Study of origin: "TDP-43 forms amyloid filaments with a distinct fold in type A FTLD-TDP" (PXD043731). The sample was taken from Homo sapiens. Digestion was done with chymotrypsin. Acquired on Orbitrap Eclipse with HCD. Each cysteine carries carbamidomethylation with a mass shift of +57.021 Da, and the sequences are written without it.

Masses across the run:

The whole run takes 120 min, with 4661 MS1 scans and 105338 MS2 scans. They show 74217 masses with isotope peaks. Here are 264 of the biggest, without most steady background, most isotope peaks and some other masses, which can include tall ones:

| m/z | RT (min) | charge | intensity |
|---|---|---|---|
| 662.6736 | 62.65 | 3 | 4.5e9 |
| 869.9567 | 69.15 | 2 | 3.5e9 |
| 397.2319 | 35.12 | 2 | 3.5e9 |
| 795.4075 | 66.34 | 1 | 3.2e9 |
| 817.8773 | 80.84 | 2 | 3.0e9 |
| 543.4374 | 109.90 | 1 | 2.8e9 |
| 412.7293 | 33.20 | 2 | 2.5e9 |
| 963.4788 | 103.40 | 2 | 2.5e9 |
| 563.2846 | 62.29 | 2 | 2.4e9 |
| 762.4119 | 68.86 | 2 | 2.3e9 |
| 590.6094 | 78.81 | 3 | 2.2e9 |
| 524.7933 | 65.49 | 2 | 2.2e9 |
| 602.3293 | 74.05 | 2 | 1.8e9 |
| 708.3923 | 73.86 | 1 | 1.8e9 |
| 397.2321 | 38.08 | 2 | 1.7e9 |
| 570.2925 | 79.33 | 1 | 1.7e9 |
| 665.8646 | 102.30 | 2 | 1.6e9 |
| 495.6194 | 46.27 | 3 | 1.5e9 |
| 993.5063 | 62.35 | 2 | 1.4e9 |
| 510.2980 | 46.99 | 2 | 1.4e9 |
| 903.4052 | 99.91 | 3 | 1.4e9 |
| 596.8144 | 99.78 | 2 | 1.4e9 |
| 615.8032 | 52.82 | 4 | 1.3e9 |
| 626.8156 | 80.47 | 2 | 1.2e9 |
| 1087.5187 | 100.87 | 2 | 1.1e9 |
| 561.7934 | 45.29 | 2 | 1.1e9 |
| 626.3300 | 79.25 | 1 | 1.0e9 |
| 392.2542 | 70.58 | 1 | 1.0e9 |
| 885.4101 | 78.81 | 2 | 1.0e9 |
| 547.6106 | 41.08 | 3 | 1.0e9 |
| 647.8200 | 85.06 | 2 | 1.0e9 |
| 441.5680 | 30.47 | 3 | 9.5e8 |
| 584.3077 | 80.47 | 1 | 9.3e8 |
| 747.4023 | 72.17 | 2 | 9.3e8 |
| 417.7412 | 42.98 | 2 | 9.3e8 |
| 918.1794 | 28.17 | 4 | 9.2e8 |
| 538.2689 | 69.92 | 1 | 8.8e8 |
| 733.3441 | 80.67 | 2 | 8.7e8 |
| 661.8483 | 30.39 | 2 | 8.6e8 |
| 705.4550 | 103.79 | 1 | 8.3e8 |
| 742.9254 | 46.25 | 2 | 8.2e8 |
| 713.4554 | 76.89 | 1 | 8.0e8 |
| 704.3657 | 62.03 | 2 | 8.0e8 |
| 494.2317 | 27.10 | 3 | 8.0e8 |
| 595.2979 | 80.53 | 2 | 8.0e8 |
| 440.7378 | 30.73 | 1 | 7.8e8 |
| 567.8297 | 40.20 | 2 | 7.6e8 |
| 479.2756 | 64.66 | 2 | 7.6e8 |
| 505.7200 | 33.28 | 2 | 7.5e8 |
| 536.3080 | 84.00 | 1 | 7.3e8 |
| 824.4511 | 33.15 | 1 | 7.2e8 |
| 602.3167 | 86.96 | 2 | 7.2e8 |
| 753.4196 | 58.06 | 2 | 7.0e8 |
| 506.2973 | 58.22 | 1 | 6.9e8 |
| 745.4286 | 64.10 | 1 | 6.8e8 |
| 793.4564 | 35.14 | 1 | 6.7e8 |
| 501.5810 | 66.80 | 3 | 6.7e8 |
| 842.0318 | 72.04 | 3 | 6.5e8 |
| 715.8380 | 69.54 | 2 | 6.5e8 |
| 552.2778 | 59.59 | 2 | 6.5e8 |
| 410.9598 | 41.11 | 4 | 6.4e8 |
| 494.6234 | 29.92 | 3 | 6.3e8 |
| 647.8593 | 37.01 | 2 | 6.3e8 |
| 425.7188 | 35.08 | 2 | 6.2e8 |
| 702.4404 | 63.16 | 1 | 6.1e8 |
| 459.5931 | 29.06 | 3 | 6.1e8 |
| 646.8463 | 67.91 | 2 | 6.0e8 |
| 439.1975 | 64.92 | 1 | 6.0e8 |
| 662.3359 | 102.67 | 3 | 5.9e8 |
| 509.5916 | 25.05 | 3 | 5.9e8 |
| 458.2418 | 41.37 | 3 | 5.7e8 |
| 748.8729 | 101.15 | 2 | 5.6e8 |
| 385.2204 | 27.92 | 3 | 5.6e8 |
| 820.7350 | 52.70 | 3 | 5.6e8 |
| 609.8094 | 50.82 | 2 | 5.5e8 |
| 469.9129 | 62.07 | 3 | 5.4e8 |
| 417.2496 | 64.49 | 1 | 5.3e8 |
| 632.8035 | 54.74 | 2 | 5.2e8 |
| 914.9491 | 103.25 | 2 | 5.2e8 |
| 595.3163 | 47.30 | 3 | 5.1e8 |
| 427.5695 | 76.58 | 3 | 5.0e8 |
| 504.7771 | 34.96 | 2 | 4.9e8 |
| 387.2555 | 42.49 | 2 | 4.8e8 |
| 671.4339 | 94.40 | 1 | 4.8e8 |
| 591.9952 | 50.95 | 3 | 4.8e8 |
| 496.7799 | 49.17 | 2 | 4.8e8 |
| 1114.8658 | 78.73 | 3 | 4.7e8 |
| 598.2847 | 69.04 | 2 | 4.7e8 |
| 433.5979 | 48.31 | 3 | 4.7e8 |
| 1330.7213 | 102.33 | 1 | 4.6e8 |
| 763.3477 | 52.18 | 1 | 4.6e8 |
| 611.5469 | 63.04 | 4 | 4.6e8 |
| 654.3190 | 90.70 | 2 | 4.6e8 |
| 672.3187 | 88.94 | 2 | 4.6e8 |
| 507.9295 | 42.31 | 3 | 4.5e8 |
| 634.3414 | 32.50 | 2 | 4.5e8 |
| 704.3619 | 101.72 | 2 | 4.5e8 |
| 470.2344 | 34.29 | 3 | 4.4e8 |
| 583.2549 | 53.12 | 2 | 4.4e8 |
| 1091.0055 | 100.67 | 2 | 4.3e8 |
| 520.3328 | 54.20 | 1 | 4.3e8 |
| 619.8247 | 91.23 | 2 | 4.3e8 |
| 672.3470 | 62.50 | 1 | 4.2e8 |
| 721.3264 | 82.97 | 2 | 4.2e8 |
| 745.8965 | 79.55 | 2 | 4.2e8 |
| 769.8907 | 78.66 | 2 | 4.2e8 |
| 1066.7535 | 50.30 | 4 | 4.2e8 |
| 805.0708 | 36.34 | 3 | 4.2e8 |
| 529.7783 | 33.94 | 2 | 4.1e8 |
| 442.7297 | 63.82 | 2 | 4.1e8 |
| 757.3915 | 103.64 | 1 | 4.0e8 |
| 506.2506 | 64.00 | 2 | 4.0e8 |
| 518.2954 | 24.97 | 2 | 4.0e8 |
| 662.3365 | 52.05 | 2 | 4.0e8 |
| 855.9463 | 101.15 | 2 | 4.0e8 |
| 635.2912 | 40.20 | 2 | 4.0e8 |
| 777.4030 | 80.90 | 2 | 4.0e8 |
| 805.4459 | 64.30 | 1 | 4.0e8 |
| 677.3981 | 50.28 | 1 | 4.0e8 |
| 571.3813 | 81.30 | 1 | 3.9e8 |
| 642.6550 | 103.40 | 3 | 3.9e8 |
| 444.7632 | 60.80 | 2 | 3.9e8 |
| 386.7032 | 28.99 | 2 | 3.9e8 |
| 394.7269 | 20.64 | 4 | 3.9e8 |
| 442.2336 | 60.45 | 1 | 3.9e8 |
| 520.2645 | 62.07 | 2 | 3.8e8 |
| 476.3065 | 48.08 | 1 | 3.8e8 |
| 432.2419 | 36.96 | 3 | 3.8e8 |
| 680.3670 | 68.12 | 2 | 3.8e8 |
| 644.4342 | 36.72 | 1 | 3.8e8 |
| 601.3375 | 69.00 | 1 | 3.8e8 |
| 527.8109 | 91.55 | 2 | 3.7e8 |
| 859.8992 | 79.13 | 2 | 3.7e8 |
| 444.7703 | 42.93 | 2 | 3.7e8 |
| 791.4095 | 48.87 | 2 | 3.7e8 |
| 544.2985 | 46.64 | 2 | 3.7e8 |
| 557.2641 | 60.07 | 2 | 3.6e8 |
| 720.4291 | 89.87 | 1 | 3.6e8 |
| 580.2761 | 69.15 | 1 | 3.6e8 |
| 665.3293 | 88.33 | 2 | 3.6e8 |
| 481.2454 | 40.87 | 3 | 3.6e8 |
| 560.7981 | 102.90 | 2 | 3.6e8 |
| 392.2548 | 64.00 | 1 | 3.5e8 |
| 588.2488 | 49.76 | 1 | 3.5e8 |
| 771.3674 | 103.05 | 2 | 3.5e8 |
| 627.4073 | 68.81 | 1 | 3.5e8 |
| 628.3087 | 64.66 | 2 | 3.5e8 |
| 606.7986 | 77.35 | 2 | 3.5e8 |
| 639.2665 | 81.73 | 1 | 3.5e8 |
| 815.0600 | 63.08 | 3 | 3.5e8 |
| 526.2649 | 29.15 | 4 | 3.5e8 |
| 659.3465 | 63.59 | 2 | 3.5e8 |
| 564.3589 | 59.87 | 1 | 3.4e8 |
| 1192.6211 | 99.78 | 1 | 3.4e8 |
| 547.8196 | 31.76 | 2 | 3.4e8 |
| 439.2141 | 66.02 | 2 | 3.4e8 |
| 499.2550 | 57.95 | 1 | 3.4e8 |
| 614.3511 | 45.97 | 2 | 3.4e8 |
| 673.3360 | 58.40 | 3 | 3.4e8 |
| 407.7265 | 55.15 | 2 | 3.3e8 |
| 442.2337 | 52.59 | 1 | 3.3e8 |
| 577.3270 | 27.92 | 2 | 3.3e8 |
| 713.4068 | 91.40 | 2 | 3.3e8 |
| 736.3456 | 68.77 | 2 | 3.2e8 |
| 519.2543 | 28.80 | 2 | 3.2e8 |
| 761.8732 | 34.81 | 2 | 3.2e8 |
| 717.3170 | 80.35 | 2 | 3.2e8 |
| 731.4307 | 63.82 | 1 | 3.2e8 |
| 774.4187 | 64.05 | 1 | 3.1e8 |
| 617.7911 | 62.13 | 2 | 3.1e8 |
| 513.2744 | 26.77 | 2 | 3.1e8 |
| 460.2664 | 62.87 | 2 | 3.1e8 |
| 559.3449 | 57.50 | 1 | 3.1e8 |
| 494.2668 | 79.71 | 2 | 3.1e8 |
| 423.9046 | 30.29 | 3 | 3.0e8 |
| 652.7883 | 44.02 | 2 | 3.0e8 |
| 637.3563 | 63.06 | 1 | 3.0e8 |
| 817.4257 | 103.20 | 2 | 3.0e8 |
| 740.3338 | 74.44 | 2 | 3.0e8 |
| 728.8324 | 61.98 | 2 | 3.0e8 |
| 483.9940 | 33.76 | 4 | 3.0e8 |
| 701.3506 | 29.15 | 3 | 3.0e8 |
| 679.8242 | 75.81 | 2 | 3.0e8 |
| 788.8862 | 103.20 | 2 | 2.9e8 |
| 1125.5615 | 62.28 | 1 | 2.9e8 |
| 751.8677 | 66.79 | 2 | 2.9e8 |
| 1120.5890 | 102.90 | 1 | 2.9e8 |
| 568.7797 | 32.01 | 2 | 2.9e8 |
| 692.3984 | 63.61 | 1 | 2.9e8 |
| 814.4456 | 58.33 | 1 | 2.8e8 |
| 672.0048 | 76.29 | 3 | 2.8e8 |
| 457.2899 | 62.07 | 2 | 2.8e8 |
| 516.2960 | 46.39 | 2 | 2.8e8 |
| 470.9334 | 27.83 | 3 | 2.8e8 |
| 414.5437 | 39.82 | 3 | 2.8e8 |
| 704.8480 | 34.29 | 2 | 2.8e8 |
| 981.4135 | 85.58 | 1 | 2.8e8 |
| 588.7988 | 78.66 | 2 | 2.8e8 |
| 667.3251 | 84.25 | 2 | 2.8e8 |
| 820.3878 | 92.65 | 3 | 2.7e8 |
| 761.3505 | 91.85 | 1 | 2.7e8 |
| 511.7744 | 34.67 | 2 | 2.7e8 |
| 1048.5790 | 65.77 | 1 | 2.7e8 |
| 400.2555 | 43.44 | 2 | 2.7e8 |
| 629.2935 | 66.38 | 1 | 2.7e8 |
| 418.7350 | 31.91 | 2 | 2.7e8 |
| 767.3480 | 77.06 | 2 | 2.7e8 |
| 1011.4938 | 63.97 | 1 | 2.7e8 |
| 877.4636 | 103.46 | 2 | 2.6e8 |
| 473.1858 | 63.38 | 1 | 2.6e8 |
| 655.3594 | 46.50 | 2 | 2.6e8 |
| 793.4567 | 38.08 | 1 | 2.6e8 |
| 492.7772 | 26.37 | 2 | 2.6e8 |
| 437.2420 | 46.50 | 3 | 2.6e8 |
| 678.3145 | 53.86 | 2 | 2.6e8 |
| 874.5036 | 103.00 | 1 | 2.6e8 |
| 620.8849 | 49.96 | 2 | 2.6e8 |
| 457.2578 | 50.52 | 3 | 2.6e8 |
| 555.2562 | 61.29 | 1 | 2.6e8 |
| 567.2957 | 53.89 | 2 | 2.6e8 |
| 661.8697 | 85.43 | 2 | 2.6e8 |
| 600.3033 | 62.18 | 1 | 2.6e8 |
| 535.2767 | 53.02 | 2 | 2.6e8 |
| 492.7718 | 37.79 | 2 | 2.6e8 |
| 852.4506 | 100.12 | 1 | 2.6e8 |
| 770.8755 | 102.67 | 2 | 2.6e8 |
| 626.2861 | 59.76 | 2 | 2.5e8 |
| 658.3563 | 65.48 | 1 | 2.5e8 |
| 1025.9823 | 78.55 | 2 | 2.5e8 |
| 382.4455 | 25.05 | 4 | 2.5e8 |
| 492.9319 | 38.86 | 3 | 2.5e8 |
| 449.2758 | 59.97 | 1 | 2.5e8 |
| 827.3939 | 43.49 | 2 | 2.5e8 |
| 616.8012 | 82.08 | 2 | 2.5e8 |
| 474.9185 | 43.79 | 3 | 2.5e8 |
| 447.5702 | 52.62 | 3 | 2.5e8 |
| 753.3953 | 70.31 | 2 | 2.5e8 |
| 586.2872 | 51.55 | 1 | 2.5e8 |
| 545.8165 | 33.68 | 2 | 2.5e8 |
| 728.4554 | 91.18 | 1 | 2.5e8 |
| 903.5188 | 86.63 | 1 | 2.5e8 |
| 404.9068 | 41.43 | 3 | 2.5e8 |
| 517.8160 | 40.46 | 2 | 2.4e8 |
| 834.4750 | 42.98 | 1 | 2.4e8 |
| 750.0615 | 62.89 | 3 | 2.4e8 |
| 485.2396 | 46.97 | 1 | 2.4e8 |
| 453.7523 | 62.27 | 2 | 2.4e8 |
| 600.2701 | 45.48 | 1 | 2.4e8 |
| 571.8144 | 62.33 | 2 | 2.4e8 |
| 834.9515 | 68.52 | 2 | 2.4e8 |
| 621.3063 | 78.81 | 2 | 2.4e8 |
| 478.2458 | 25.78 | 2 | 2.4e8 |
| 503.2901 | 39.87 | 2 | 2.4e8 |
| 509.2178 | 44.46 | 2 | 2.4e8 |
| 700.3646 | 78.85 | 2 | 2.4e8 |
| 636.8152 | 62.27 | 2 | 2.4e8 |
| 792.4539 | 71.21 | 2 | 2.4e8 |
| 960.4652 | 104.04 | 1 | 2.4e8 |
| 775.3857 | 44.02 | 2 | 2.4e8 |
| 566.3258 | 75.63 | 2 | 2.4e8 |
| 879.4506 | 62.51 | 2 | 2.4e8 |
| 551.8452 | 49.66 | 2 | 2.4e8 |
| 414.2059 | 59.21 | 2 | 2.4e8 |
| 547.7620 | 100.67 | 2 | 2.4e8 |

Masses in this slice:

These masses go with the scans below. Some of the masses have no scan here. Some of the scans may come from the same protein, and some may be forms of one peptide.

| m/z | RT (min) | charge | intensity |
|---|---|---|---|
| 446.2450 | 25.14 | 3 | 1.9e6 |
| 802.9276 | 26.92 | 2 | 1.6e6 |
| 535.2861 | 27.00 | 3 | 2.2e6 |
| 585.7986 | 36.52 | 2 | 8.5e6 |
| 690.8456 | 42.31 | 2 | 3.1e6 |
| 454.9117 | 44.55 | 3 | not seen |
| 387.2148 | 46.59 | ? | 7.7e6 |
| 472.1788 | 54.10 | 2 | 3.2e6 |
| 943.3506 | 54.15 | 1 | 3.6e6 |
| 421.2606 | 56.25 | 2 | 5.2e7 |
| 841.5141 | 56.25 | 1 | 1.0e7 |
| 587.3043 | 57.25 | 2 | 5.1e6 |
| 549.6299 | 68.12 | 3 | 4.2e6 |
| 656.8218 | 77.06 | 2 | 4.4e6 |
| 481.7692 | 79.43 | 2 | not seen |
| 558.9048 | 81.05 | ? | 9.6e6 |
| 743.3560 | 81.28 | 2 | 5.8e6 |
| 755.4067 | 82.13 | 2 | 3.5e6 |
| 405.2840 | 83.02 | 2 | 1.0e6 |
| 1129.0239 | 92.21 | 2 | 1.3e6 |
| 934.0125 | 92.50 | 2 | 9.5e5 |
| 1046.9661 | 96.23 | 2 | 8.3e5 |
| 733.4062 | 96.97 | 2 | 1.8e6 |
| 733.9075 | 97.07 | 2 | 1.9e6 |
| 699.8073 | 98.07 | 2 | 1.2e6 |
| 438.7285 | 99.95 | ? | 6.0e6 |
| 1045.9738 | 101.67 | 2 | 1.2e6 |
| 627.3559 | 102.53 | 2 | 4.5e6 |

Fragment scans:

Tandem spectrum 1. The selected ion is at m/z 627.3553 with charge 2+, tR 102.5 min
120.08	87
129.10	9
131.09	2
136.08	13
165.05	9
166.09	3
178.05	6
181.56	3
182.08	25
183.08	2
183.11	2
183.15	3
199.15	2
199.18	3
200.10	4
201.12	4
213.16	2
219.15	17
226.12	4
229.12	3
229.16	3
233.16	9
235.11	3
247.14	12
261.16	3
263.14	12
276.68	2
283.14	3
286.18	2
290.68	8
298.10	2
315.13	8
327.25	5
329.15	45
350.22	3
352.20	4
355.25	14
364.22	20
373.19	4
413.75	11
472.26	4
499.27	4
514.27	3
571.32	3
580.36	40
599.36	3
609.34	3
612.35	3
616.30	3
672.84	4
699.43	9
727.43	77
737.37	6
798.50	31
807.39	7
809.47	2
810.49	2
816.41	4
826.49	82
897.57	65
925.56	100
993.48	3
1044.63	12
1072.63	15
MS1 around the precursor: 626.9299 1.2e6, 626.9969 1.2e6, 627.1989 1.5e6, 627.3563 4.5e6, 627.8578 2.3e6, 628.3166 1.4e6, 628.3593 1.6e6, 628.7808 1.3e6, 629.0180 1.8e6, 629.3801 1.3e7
Peptide call: RVVPQFVVFY [0.95]
Protein: Cytochrome b-c1 complex subunit 8 (UQCRQ, O14949)
Peak identities:
120.08  imm(F)
136.08  imm(Y)
182.08  y1
199.15  VV internal
219.15  FV-CO internal
226.12  PQ internal
247.14  FV internal
290.68  b5^2
327.25  a3
329.15  y2
355.25  b3
364.22  b6^2
373.19  PQF internal
413.75  b7^2
472.26  VPQF internal
571.32  PQFVV internal
580.36  b5
699.43  a6
727.43  b6
798.50  a7
809.47  b7-NH3
826.49  b7
897.57  a8
925.56  b8
1044.63  a9
1072.63  b9

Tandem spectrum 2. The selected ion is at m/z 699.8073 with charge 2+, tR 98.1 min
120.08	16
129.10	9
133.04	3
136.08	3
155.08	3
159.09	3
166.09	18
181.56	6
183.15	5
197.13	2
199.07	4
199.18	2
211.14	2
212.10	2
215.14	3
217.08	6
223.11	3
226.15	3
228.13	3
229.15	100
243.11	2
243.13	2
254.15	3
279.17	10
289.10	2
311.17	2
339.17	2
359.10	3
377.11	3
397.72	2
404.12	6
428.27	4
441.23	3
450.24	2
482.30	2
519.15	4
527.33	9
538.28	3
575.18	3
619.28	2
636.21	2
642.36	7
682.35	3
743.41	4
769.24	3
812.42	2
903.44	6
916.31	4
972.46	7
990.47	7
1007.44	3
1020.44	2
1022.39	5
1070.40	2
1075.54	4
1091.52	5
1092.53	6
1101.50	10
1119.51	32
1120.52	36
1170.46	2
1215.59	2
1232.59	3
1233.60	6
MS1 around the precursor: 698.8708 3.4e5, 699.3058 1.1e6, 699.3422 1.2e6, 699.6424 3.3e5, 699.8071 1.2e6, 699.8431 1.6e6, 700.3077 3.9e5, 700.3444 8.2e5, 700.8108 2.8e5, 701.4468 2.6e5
Peptide call: SYDCGADFPGVPL via the M+1 peak [0.70]
Protein: Laminin subunit beta-2 (LAMB2, P55268), if the peptide is right
Peak identities:
120.08  imm(F)
133.04  imm(C(cam))
136.08  imm(Y)
211.14  y2-H2O
223.11  a2
229.15  y2
254.15  PGV internal
289.10  CGA internal
404.12  DCGA internal
482.30  y5
636.21  b6-H2O
769.24  b7
916.31  b8
1070.40  b10

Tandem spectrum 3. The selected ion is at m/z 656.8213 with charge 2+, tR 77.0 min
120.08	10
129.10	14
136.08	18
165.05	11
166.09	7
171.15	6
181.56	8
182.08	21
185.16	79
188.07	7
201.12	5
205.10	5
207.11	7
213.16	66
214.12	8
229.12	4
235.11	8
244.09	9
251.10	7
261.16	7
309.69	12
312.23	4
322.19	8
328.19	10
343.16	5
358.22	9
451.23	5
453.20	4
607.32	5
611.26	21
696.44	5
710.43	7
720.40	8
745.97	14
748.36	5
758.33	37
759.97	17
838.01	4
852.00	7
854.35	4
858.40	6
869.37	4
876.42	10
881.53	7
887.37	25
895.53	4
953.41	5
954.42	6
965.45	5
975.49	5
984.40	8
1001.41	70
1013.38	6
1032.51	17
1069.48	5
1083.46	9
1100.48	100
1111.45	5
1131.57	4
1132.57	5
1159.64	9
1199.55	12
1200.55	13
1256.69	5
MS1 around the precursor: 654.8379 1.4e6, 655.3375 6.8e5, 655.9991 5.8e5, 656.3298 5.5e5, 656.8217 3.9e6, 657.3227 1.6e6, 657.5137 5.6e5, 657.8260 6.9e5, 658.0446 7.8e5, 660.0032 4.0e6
Peptide call: IVVNEFCERF [0.99]
Protein: Solute carrier family 15 member 2 (SLC15A2, Q16348) (or a close relative)
Peak identities:
120.08  imm(F)
166.09  y1
185.16  a2
213.16  b2
214.12  VN internal
244.09  NE internal
312.23  b3
322.19  y2
343.16  VNE internal
451.23  y3
611.26  y4
758.33  y5
869.37  y6-H2O
887.37  y6
984.40  y7-NH3
1001.41  y7
1083.46  y8-NH3
1100.48  y8
1199.55  y9
1200.55  y9+i

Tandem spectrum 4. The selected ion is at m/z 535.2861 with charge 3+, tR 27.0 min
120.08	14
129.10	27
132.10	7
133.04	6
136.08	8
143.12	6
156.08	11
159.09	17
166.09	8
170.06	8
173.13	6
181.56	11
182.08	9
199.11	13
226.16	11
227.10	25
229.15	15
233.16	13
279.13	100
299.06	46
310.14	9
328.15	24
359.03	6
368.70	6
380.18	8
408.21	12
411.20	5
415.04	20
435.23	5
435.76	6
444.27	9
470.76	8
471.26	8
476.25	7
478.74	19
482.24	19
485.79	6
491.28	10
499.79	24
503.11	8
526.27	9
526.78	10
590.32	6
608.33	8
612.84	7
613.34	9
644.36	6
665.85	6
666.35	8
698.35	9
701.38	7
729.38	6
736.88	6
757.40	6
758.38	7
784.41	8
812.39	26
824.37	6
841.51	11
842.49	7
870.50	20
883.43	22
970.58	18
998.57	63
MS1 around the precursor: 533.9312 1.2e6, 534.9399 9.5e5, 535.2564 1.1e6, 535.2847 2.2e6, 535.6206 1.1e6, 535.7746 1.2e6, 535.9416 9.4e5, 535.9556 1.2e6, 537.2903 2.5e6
Peptide call: KLVRTGGSAQPETPY [0.90]
Protein: Laminin subunit beta-2 (LAMB2, P55268)
Peak identities:
136.08  imm(Y)
182.08  y1
279.13  y2
310.14  PET-H2O internal
328.15  PET internal
380.18  y3
435.76  b9^2
491.28  b10-NH3^2
499.79  b10^2
612.84  b12^2
613.34  b12^2+i
870.50  b9
970.58  a10
998.57  b10

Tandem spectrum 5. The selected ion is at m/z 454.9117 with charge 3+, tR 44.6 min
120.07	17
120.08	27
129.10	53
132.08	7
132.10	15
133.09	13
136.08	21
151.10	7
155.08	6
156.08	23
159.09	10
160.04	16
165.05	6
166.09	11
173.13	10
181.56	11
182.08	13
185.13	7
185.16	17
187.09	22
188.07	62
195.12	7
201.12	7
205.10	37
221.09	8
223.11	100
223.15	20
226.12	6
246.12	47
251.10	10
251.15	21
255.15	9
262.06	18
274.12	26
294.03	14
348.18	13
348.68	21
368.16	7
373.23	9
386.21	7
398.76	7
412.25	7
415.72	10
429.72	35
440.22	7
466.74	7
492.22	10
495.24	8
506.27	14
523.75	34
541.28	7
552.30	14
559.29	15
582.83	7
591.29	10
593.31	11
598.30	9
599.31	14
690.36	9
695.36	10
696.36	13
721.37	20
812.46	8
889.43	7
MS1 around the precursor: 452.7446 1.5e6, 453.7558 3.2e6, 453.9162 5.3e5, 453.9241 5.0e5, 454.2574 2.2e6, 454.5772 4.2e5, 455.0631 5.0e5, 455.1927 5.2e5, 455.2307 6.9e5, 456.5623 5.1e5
Peptide call: AAKDFQDRVQAL via the M+1 peak [0.50]
Protein: Mitogen-activated protein kinase kinase kinase 4 (MAP3K4, Q9Y6R4), if the peptide is right
Peak identities:
120.08  imm(F)
132.10  y1
185.13  y2-H2O
386.21  b4
412.25  y4-H2O
466.74  b8^2

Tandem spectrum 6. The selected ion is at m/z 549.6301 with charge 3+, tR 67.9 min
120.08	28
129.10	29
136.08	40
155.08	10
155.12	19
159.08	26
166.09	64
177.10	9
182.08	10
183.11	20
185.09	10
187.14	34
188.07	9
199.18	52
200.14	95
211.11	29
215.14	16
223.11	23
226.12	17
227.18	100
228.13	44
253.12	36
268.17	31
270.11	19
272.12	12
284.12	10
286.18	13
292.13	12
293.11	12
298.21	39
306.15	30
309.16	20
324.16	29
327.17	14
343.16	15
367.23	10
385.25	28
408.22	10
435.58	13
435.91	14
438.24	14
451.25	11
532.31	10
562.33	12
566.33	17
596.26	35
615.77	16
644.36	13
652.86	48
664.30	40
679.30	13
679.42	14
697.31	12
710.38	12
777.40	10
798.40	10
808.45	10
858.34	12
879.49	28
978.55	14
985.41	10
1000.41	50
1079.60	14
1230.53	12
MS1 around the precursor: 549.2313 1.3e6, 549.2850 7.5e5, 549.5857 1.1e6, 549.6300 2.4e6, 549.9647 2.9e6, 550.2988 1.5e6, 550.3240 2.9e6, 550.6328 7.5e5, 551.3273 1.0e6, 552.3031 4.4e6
Peptide call: NLDPGATVAEIKKQY [0.99]
Protein: Translocation protein SEC63 homolog (SEC63, Q9UGP8)
Peak identities:
136.08  imm(Y)
182.08  y1
200.14  a2
211.11  b2-NH3
226.12  PGA internal
228.13  b2
270.11  DPG internal
292.13  y2-H2O
293.11  y2-NH3
327.17  PGAT internal
343.16  b3
435.58  y12^3
435.91  y12^3+i
438.24  y3
566.33  y4
644.36  y12-NH3^2
652.86  y12^2
679.42  y5
710.38  y13^2
808.45  y6
879.49  y7
978.55  y8
1079.60  y9

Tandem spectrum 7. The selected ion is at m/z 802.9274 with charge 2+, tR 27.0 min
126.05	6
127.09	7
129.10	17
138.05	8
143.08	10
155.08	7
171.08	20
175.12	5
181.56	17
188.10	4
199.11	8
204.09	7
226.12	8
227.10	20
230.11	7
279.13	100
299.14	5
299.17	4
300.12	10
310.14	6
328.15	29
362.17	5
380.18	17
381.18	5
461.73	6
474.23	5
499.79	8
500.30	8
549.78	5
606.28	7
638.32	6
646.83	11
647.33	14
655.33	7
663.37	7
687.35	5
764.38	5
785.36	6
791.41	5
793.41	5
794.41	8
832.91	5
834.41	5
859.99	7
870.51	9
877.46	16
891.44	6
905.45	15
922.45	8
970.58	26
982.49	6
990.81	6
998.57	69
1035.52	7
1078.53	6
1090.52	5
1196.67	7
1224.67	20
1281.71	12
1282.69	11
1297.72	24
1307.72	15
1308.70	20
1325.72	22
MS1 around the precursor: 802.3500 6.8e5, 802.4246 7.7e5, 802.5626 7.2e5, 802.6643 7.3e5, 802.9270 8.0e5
Peptide call: KLVRTGGSAQPETPY via the M+1 peak [0.90]
Protein: Laminin subunit beta-2 (LAMB2, P55268)
Peak identities:
279.13  y2
310.14  PET-H2O internal
328.15  PET internal
362.17  y3-H2O
380.18  y3
499.79  b10^2
606.28  y5
663.37  b13^2
870.51  b9
970.58  a10
998.57  b10
1196.67  a12
1224.67  b12
1297.72  a13
1325.72  b13

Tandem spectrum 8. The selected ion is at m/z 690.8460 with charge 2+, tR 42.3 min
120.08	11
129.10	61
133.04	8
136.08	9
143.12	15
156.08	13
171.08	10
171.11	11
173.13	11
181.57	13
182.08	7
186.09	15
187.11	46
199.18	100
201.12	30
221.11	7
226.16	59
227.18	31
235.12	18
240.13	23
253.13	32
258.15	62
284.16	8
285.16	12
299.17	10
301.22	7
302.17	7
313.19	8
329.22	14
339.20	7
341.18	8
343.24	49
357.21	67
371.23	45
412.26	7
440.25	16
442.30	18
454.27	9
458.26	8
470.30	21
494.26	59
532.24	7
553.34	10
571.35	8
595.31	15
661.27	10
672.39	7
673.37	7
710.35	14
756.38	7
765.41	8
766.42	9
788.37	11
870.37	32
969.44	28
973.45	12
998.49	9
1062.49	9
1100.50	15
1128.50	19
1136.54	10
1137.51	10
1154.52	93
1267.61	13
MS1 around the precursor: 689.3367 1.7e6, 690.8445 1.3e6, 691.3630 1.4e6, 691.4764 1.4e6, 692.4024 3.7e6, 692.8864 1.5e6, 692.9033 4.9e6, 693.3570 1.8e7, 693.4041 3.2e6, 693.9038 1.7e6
Peptide call: IIGQVCDTPKSY [0.99]
Protein: Mitogen-activated protein kinase kinase kinase 4 (MAP3K4, Q9Y6R4)
Peak identities:
133.04  imm(C(cam))
136.08  imm(Y)
182.08  y1
199.18  a2
227.18  b2
285.16  GQV internal
299.17  IGQ internal
313.19  PKS internal
412.26  b4
494.26  y4
595.31  y5
710.35  y6
870.37  y7
969.44  y8
1137.51  y10-NH3
1154.52  y10
1267.61  y11

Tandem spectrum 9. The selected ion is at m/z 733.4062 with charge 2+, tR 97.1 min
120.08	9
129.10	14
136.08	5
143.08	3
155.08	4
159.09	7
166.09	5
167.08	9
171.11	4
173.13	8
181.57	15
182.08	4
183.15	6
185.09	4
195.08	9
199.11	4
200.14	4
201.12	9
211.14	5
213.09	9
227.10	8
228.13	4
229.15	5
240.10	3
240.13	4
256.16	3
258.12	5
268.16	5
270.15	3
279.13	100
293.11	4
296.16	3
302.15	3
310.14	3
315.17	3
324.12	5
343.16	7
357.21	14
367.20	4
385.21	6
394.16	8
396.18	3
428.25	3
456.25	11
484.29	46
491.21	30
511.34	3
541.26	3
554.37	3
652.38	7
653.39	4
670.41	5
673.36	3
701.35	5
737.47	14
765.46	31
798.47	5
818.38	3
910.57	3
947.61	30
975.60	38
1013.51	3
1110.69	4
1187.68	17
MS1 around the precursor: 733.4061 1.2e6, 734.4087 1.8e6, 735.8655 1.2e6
Peptide call: RVLDPAIPIPDPY [0.99]
Protein: Laminin subunit beta-2 (LAMB2, P55268)
Peak identities:
136.08  imm(Y)
182.08  y1
183.15  IP-CO internal
185.09  DP-CO internal
211.14  IP internal
213.09  DP internal
279.13  y2
310.14  PDP internal
394.16  y3
484.29  b4
491.21  y4
652.38  b6
701.35  y6
737.47  a7
765.46  b7
947.61  a9
975.60  b9
1187.68  b11

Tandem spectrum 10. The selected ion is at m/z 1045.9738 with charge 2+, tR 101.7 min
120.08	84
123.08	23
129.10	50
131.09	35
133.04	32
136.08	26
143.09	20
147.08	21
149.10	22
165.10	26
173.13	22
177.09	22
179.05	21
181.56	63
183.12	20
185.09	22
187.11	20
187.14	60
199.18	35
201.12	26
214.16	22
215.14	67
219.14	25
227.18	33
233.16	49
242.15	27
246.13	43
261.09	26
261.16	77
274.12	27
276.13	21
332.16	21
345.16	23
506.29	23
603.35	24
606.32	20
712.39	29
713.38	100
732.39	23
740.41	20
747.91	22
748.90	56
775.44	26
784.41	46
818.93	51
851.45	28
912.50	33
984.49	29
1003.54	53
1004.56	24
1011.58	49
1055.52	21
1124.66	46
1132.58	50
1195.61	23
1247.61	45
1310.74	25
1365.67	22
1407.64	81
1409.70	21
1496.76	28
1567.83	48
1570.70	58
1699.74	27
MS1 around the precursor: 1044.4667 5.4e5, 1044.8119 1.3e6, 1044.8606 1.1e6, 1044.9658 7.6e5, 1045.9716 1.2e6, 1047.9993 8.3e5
Peptide call: IFMEYCDEGTLEEVSRL [0.99]
Protein: Mitogen-activated protein kinase kinase kinase 4 (MAP3K4, Q9Y6R4)
Peak identities:
120.08  imm(F)
133.04  imm(C(cam))
136.08  imm(Y)
233.16  a2
261.16  b2
603.35  y5
732.39  y6
1003.54  y9
1132.58  y10
1247.61  y11
1407.64  y12
1570.70  y13
1699.74  y14

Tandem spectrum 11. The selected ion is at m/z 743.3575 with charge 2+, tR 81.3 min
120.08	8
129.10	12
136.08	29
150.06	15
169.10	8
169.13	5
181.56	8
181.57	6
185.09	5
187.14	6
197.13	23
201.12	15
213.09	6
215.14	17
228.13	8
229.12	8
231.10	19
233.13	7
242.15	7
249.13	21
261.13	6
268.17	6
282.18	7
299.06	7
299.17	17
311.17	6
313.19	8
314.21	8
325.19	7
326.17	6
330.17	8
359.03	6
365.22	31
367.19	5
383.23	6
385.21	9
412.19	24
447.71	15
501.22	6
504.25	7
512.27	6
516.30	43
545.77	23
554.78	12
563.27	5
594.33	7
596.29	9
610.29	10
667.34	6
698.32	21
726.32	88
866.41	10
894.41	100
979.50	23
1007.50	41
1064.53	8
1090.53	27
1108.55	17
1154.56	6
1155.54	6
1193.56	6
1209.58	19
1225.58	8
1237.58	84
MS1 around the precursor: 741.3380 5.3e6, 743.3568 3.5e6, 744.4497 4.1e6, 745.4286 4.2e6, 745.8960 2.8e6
Peptide call: RYEGGYPALTEVM [0.90]
Peak identities:
136.08  imm(Y)
150.06  y1
169.10  PA internal
187.14  LT-CO internal
197.13  LT-H2O internal
201.12  EV-CO internal
213.09  TE-H2O internal
215.14  LT internal
229.12  EV internal
231.10  TE internal
249.13  y2
282.18  PAL internal
330.17  TEV internal
383.23  PALT internal
412.19  b7^2
447.71  b8^2
504.25  b9^2
512.27  PALTE internal
545.77  b10-H2O^2
554.78  b10^2
610.29  b11-H2O^2
698.32  a6
726.32  b6
894.41  b8
979.50  a9
1007.50  b9
1090.53  b10-H2O
1108.55  b10
1237.58  b11

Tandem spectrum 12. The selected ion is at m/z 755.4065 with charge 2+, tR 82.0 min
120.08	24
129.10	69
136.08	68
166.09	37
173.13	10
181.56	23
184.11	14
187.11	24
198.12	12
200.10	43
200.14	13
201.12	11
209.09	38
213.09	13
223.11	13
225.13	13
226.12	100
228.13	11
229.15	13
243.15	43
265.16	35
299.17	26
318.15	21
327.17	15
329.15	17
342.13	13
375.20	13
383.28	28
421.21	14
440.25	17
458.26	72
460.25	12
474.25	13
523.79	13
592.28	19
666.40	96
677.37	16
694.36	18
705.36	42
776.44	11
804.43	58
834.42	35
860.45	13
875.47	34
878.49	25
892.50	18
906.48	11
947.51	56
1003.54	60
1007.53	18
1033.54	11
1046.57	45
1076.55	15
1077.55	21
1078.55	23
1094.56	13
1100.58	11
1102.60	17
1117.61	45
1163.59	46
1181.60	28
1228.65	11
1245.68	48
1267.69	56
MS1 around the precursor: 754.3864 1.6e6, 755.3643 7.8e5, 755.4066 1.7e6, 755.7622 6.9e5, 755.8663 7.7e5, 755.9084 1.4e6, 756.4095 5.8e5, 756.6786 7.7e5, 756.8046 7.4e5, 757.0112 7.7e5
Peptide call: NKPPPEGNIVAQVF [0.99]
Protein: Solute carrier family 15 member 2 (SLC15A2, Q16348)
Peak identities:
120.08  imm(F)
166.09  y1
225.13  b2-H2O
226.12  b2-NH3
243.15  b2
265.16  y2
299.17  VAQ internal
375.20  y3-H2O
421.21  PPPE internal
474.25  b9^2
523.79  b10^2
592.28  PPPEGN internal
834.42  b8
947.51  b9
1046.57  b10
1100.58  b11-NH3
1117.61  b11
1228.65  b12-NH3
1245.68  b12
1267.69  y12

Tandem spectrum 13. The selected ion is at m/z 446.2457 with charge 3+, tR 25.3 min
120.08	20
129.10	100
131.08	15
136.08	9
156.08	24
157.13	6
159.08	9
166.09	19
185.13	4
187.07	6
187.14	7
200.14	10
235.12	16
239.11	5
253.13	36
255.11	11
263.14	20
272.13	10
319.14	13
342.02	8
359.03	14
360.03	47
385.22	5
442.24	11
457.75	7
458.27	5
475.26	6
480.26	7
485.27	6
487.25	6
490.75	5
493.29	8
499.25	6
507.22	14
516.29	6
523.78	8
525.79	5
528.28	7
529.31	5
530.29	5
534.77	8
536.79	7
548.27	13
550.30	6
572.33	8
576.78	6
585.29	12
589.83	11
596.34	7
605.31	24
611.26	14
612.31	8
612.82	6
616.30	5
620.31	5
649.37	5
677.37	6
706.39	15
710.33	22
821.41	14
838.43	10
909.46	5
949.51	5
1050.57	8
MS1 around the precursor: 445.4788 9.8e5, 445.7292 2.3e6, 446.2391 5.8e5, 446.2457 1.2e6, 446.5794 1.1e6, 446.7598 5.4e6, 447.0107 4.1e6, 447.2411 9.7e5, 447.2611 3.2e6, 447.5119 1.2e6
Peptide call: SAKTKDGVREVF [0.99]
Protein: Transforming protein RhoA (RHOA, P61586)
Peak identities:
120.08  imm(F)
131.08  a2
159.08  b2
166.09  y1
385.22  b8-H2O^2
442.24  GVRE internal
475.26  y8^2
525.79  y9^2
528.28  b10-NH3^2
536.79  b10^2
550.30  y4
589.83  y10^2
649.37  y5
706.39  y6
821.41  y7
949.51  y8
1050.57  y9

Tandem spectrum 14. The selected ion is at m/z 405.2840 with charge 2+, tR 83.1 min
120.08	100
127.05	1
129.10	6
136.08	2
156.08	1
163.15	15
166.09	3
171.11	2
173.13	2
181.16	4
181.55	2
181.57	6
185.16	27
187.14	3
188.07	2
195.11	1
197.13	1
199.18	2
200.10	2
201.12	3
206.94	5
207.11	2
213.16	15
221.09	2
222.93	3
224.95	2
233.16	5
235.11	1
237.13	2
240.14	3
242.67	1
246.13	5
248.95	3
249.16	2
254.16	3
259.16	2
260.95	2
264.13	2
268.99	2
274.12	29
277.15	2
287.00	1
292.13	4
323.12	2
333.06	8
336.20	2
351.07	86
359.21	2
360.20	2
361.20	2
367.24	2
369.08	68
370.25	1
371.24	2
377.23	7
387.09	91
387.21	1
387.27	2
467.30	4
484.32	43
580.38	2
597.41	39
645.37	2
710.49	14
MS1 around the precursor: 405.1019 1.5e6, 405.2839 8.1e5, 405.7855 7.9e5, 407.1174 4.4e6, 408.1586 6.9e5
Peptide call: VLLPRVL [0.65] / VLLPLRV [0.10] / VLLPRLV [0.10]
Another sequence also explains some of the peaks.
Protein: Laminin subunit beta-2 (LAMB2, P55268), if the peptide is right
Peak identities for the first candidate:
185.16  a2
213.16  b2
242.67  y4^2
367.24  LPR internal
370.25  y3-NH3
387.27  y3
467.30  y4-NH3
484.32  y4
580.38  y5-NH3
597.41  y5
710.49  y6

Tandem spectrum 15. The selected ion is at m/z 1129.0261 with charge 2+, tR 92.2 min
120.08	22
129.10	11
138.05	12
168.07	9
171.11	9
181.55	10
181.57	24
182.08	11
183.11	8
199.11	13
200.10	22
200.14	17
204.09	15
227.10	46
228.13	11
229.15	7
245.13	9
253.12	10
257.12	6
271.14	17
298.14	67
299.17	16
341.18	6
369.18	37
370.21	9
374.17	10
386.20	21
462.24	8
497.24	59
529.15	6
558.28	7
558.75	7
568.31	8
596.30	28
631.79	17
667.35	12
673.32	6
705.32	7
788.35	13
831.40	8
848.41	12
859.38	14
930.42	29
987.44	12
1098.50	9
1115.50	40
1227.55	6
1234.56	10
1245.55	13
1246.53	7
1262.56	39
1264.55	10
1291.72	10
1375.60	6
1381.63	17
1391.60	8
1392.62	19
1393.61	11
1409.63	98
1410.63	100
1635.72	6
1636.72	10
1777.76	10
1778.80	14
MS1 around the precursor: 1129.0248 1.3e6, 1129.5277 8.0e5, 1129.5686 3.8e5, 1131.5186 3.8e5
Peptide call: KLSGGDDDAAGQFFPEAAQVAY [0.99]
Protein: Annexin A6 (ANXA6, P08133)
Peak identities:
120.08  imm(F)
182.08  y1
200.10  AAG internal
253.12  y2
257.12  AGQ internal
271.14  AAQ internal
298.14  PEA internal
299.17  AQV internal
369.18  PEAA internal
370.21  AAQV internal
374.17  FPE internal
462.24  y4-H2O
497.24  PEAAQ internal
558.28  b6
596.30  PEAAQV internal
631.79  b13^2
673.32  b7
705.32  b14^2
788.35  b8
831.40  y8-NH3
848.41  y8
859.38  b9
930.42  b10
987.44  b11
1115.50  b12
1245.55  b13-NH3
1262.56  b13
1381.63  y13-NH3
1409.63  b14
1410.63  b14+i
1635.72  b16
1636.72  b16+i

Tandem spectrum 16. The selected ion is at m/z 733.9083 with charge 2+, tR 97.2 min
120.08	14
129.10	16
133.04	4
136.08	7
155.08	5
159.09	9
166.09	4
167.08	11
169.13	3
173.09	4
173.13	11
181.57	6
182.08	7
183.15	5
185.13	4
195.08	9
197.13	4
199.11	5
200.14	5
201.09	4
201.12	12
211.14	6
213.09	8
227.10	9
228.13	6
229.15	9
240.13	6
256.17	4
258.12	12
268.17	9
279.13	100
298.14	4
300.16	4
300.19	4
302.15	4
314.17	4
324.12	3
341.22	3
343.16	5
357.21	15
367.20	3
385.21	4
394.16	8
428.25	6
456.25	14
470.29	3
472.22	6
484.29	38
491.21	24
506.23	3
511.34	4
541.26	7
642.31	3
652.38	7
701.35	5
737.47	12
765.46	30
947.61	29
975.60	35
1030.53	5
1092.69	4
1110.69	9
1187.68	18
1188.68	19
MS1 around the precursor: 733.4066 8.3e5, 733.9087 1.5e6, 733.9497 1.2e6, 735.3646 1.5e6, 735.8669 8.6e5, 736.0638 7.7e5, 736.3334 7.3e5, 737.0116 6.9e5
Peptide call: RVLDPAIPIPDPY via the M+1 peak [0.99]
Protein: Laminin subunit beta-2 (LAMB2, P55268)
Peak identities:
136.08  imm(Y)
182.08  y1
183.15  IP-CO internal
185.13  AI internal
211.14  IP internal
213.09  DP internal
279.13  y2
394.16  y3
484.29  b4
491.21  y4
652.38  b6
701.35  y6
737.47  a7
765.46  b7
947.61  a9
975.60  b9
1187.68  b11
1188.68  b11+i

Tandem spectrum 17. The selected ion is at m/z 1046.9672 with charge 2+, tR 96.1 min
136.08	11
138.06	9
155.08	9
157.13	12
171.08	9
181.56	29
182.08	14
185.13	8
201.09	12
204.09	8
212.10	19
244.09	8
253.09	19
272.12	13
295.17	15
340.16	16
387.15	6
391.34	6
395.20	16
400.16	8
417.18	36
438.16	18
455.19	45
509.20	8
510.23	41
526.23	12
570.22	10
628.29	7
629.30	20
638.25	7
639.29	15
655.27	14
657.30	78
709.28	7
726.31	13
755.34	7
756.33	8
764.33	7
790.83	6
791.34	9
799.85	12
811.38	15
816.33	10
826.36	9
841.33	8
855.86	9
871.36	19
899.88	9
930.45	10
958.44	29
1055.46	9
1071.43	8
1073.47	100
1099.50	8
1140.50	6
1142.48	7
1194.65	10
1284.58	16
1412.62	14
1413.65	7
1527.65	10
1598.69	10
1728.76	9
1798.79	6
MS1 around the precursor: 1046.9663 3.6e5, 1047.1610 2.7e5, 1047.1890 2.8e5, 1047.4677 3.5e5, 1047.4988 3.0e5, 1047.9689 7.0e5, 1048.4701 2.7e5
Peptide call: GSIHDFPGFDPNQDAEALY [0.99]
Protein: Annexin A6 (ANXA6, P08133)
Peak identities:
136.08  imm(Y)
155.08  PG internal
157.13  AL-CO internal
182.08  y1
185.13  AL internal
201.09  AE internal
212.10  PN internal
244.09  QD internal
253.09  HD internal
272.12  AEA internal
295.17  y2
340.16  PNQ internal
387.15  DAEA internal
395.20  b4
400.16  HDF internal
417.18  DFPG internal
455.19  DPNQ internal
510.23  b5
629.30  a6
639.29  b6-H2O
655.27  PNQDAE internal
657.30  b6
764.33  b14^2
799.85  b15^2
811.38  b8
855.86  b16-NH3^2
899.88  b17^2
930.45  a9
958.44  b9
1055.46  b10-H2O
1073.47  b10
1284.58  b12
1412.62  b13
1527.65  b14
1598.69  b15

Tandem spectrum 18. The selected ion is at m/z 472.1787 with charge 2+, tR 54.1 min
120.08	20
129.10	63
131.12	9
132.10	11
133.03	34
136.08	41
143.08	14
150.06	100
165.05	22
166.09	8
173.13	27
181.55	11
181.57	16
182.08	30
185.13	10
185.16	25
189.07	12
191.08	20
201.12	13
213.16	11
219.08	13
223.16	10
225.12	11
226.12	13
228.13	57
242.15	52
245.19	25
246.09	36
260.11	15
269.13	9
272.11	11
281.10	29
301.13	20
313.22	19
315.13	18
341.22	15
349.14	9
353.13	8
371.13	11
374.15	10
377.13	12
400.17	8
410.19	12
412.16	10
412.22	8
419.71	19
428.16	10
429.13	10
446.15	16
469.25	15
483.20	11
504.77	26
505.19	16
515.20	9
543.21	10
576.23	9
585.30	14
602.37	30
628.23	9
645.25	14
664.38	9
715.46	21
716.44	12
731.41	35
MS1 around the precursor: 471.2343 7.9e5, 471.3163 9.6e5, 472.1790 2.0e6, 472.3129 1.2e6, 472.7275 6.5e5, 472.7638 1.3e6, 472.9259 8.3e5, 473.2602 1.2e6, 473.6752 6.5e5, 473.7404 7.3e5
Peptide call: MGGMQASMM [0.99]
Protein: Stromal membrane-associated protein 2 (SMAP2, Q8WU79)
Peak identities:
150.06  y1
189.07  b2
246.09  b3
281.10  y2
349.14  a4
377.13  b4
505.19  b5
576.23  b6
645.25  b7-H2O

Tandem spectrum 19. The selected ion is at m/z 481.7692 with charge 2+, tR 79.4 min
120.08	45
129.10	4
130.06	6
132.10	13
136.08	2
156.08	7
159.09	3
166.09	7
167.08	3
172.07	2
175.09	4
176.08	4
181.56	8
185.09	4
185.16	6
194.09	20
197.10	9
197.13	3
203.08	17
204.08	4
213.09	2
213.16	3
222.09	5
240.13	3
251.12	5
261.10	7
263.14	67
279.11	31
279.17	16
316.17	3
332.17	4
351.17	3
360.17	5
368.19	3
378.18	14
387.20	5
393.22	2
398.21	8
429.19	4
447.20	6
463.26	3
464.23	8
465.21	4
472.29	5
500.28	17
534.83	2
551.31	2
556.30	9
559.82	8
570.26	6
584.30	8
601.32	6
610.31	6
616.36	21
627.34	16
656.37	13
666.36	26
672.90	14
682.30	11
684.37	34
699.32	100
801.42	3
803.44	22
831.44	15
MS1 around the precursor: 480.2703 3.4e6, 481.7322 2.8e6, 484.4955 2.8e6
Peptide call: TRELPSFL [0.65]
Protein: Protein S100-A4 (S100A4, P26447), if the peptide is right
Peak identities:
120.08  imm(F)
132.10  y1
279.17  y2
387.20  b3
463.26  y4
472.29  a4
500.28  b4
656.37  a6
666.36  b6-H2O
684.37  b6
803.44  a7
831.44  b7

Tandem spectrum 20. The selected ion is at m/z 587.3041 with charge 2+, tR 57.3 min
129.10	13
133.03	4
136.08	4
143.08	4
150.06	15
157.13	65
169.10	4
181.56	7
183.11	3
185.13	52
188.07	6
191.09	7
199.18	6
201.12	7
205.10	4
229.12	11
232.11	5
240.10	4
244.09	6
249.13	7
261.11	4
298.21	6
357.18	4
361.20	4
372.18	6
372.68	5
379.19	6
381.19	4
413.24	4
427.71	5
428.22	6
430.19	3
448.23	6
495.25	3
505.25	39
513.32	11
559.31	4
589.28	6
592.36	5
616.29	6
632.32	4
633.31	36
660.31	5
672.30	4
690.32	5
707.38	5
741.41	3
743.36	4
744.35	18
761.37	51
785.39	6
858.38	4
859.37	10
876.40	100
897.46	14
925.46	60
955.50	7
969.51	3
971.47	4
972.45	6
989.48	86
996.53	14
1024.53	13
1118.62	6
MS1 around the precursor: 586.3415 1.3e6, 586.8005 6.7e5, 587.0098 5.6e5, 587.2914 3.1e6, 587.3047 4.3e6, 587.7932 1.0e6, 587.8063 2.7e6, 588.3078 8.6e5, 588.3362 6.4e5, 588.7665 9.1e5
Peptide call: ALLDQQGSRW [0.99]
Protein: Solute carrier family 15 member 2 (SLC15A2, Q16348)
Peak identities:
157.13  a2
185.13  b2
201.12  LD-CO internal
205.10  y1
229.12  LD internal
244.09  DQ internal
298.21  b3
357.18  LDQ internal
361.20  y2
372.18  y6-H2O^2
381.19  y6^2
413.24  b4
430.19  y7-NH3^2
448.23  y3
495.25  y8^2
505.25  y4
616.29  y5-NH3
633.31  y5
743.36  y6-H2O
744.35  y6-NH3
761.37  y6
859.37  y7-NH3
876.40  y7
969.51  b9
971.47  y8-H2O
972.45  y8-NH3
989.48  y8

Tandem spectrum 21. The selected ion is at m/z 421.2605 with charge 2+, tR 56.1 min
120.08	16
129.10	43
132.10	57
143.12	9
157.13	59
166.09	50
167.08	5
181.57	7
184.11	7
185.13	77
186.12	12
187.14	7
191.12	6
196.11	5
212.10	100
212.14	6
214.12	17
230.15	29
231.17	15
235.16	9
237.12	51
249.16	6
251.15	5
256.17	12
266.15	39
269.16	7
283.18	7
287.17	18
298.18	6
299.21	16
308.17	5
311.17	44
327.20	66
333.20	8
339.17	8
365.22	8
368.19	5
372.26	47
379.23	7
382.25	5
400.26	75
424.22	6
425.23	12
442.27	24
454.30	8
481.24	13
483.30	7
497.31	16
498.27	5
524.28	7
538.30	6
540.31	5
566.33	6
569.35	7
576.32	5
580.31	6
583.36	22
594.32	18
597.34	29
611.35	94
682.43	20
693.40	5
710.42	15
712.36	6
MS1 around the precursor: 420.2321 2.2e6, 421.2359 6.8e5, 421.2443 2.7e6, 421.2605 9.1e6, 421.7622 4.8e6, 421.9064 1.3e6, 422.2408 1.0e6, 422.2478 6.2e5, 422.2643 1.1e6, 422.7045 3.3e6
Peptide call: TKGIPNVL [0.99]
Protein: Cytochrome b-c1 complex subunit 8 (UQCRQ, O14949)
Peak identities:
132.10  y1
212.14  b2-H2O
230.15  b2
231.17  y2
249.16  b5^2
269.16  b3-H2O
287.17  b3
299.21  KGI internal
311.17  PNV internal
327.20  y3-H2O
372.26  a4
382.25  b4-H2O
400.26  b4
442.27  y4
497.31  b5
583.36  a6
594.32  b6-NH3
611.35  b6
682.43  a7
693.40  b7-NH3
710.42  b7

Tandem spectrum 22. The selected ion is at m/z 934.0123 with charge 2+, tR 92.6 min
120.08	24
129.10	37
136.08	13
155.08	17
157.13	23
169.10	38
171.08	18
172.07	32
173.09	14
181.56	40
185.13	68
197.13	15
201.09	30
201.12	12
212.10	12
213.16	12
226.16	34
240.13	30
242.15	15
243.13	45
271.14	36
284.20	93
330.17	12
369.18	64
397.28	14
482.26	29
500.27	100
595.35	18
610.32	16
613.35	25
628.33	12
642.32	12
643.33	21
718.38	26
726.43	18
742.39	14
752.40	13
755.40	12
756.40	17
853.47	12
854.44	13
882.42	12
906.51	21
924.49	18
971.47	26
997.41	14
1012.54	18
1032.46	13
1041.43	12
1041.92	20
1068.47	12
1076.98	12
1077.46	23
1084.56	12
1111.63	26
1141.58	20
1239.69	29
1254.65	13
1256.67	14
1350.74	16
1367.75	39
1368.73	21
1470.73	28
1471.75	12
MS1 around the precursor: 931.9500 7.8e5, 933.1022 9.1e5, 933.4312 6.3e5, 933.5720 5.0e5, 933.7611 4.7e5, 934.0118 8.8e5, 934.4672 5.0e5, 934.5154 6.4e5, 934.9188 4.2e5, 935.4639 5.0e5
Peptide call: ALVISELEGKAQQPAAEL [0.99]
Protein: Tripartite motif-containing protein 26 (TRIM26, Q12899)
Peak identities:
157.13  a2
169.10  PA internal
173.09  AE-CO internal
185.13  b2
201.09  AE internal
201.12  IS internal
213.16  LV internal
240.13  PAA internal
243.13  y2-H2O
284.20  b3
330.17  ISE internal
369.18  PAAE internal
397.28  b4
482.26  y5-H2O
500.27  y5
595.35  b6-H2O
610.32  y6-H2O
613.35  b6
628.33  y6
726.43  b7
1012.54  y10
1111.63  b11
1141.58  y11
1239.69  b12
1254.65  y12
1350.74  b13-NH3
1367.75  b13
1470.73  y14

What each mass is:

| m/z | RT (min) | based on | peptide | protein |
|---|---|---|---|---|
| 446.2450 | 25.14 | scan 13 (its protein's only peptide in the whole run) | SAKTKDGVREVF | RHOA (rests on one peptide) |
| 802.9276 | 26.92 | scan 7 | KLVRTGGSAQPETPY via the M+1 peak | LAMB2 |
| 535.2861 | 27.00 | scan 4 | KLVRTGGSAQPETPY | LAMB2 |
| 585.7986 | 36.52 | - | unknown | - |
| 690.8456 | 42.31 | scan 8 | IIGQVCDTPKSY | MAP3K4 |
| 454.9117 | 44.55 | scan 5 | AAKDFQDRVQAL via the M+1 peak (uncertain) | MAP3K4, if the peptide is right |
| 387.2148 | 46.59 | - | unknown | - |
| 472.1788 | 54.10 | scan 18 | MGGMQASMM | SMAP2 |
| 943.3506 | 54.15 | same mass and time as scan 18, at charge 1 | MGGMQASMM | SMAP2 |
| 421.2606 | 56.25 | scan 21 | TKGIPNVL | UQCRQ |
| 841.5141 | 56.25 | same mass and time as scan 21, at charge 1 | TKGIPNVL | UQCRQ |
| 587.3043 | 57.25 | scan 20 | ALLDQQGSRW | SLC15A2 |
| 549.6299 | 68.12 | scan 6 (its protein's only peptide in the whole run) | NLDPGATVAEIKKQY | SEC63 (rests on one peptide) |
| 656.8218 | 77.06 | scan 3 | IVVNEFCERF | SLC15A2 (or a close relative) |
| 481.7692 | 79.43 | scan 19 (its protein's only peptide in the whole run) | TRELPSFL (uncertain) | S100A4, if the peptide is right (rests on one peptide) |
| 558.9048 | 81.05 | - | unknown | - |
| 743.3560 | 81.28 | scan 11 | RYEGGYPALTEVM | - |
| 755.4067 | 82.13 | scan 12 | NKPPPEGNIVAQVF | SLC15A2 |
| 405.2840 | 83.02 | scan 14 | VLLPRVL (uncertain) | LAMB2, if the peptide is right |
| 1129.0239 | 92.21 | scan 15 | KLSGGDDDAAGQFFPEAAQVAY | ANXA6 |
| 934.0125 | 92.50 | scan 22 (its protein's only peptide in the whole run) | ALVISELEGKAQQPAAEL | TRIM26 (rests on one peptide) |
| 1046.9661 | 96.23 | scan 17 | GSIHDFPGFDPNQDAEALY | ANXA6 |
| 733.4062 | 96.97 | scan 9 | RVLDPAIPIPDPY | LAMB2 |
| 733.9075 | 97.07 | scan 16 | RVLDPAIPIPDPY via the M+1 peak | LAMB2 |
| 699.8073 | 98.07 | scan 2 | SYDCGADFPGVPL via the M+1 peak (uncertain) | LAMB2, if the peptide is right |
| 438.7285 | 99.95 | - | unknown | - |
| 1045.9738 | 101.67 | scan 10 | IFMEYCDEGTLEEVSRL | MAP3K4 |
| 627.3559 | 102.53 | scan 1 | RVVPQFVVFY | UQCRQ |

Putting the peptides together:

- Scans 1 and 21: 2 peptides of Cytochrome b-c1 complex subunit 8 (UQCRQ, O14949). These scans cover residues 32-39 and 48-57 of its 82 residues.
- Scans 3, 12 and 20: 3 peptides of Solute carrier family 15 member 2 (SLC15A2, Q16348). These scans cover residues 49-58, 243-256 and 314-323 of its 729 residues. 1 of the peptides could also come from a close relative.
- Scans 4, 7, 9 and 16: 2 peptides of Laminin subunit beta-2 (LAMB2, P55268). These scans cover residues 220-232 and 694-708 of its 1798 residues. Scans 2 and 14 may belong here too.
- Scans 8 and 10: 2 peptides of Mitogen-activated protein kinase kinase kinase 4 (MAP3K4, Q9Y6R4). These scans cover residues 1317-1328 and 1417-1433 of its 1608 residues. Scan 5 may belong here too.
- Scans 15 and 17: 2 peptides of Annexin A6 (ANXA6, P08133). These scans cover residues 12-30 and 319-340 of its 673 residues.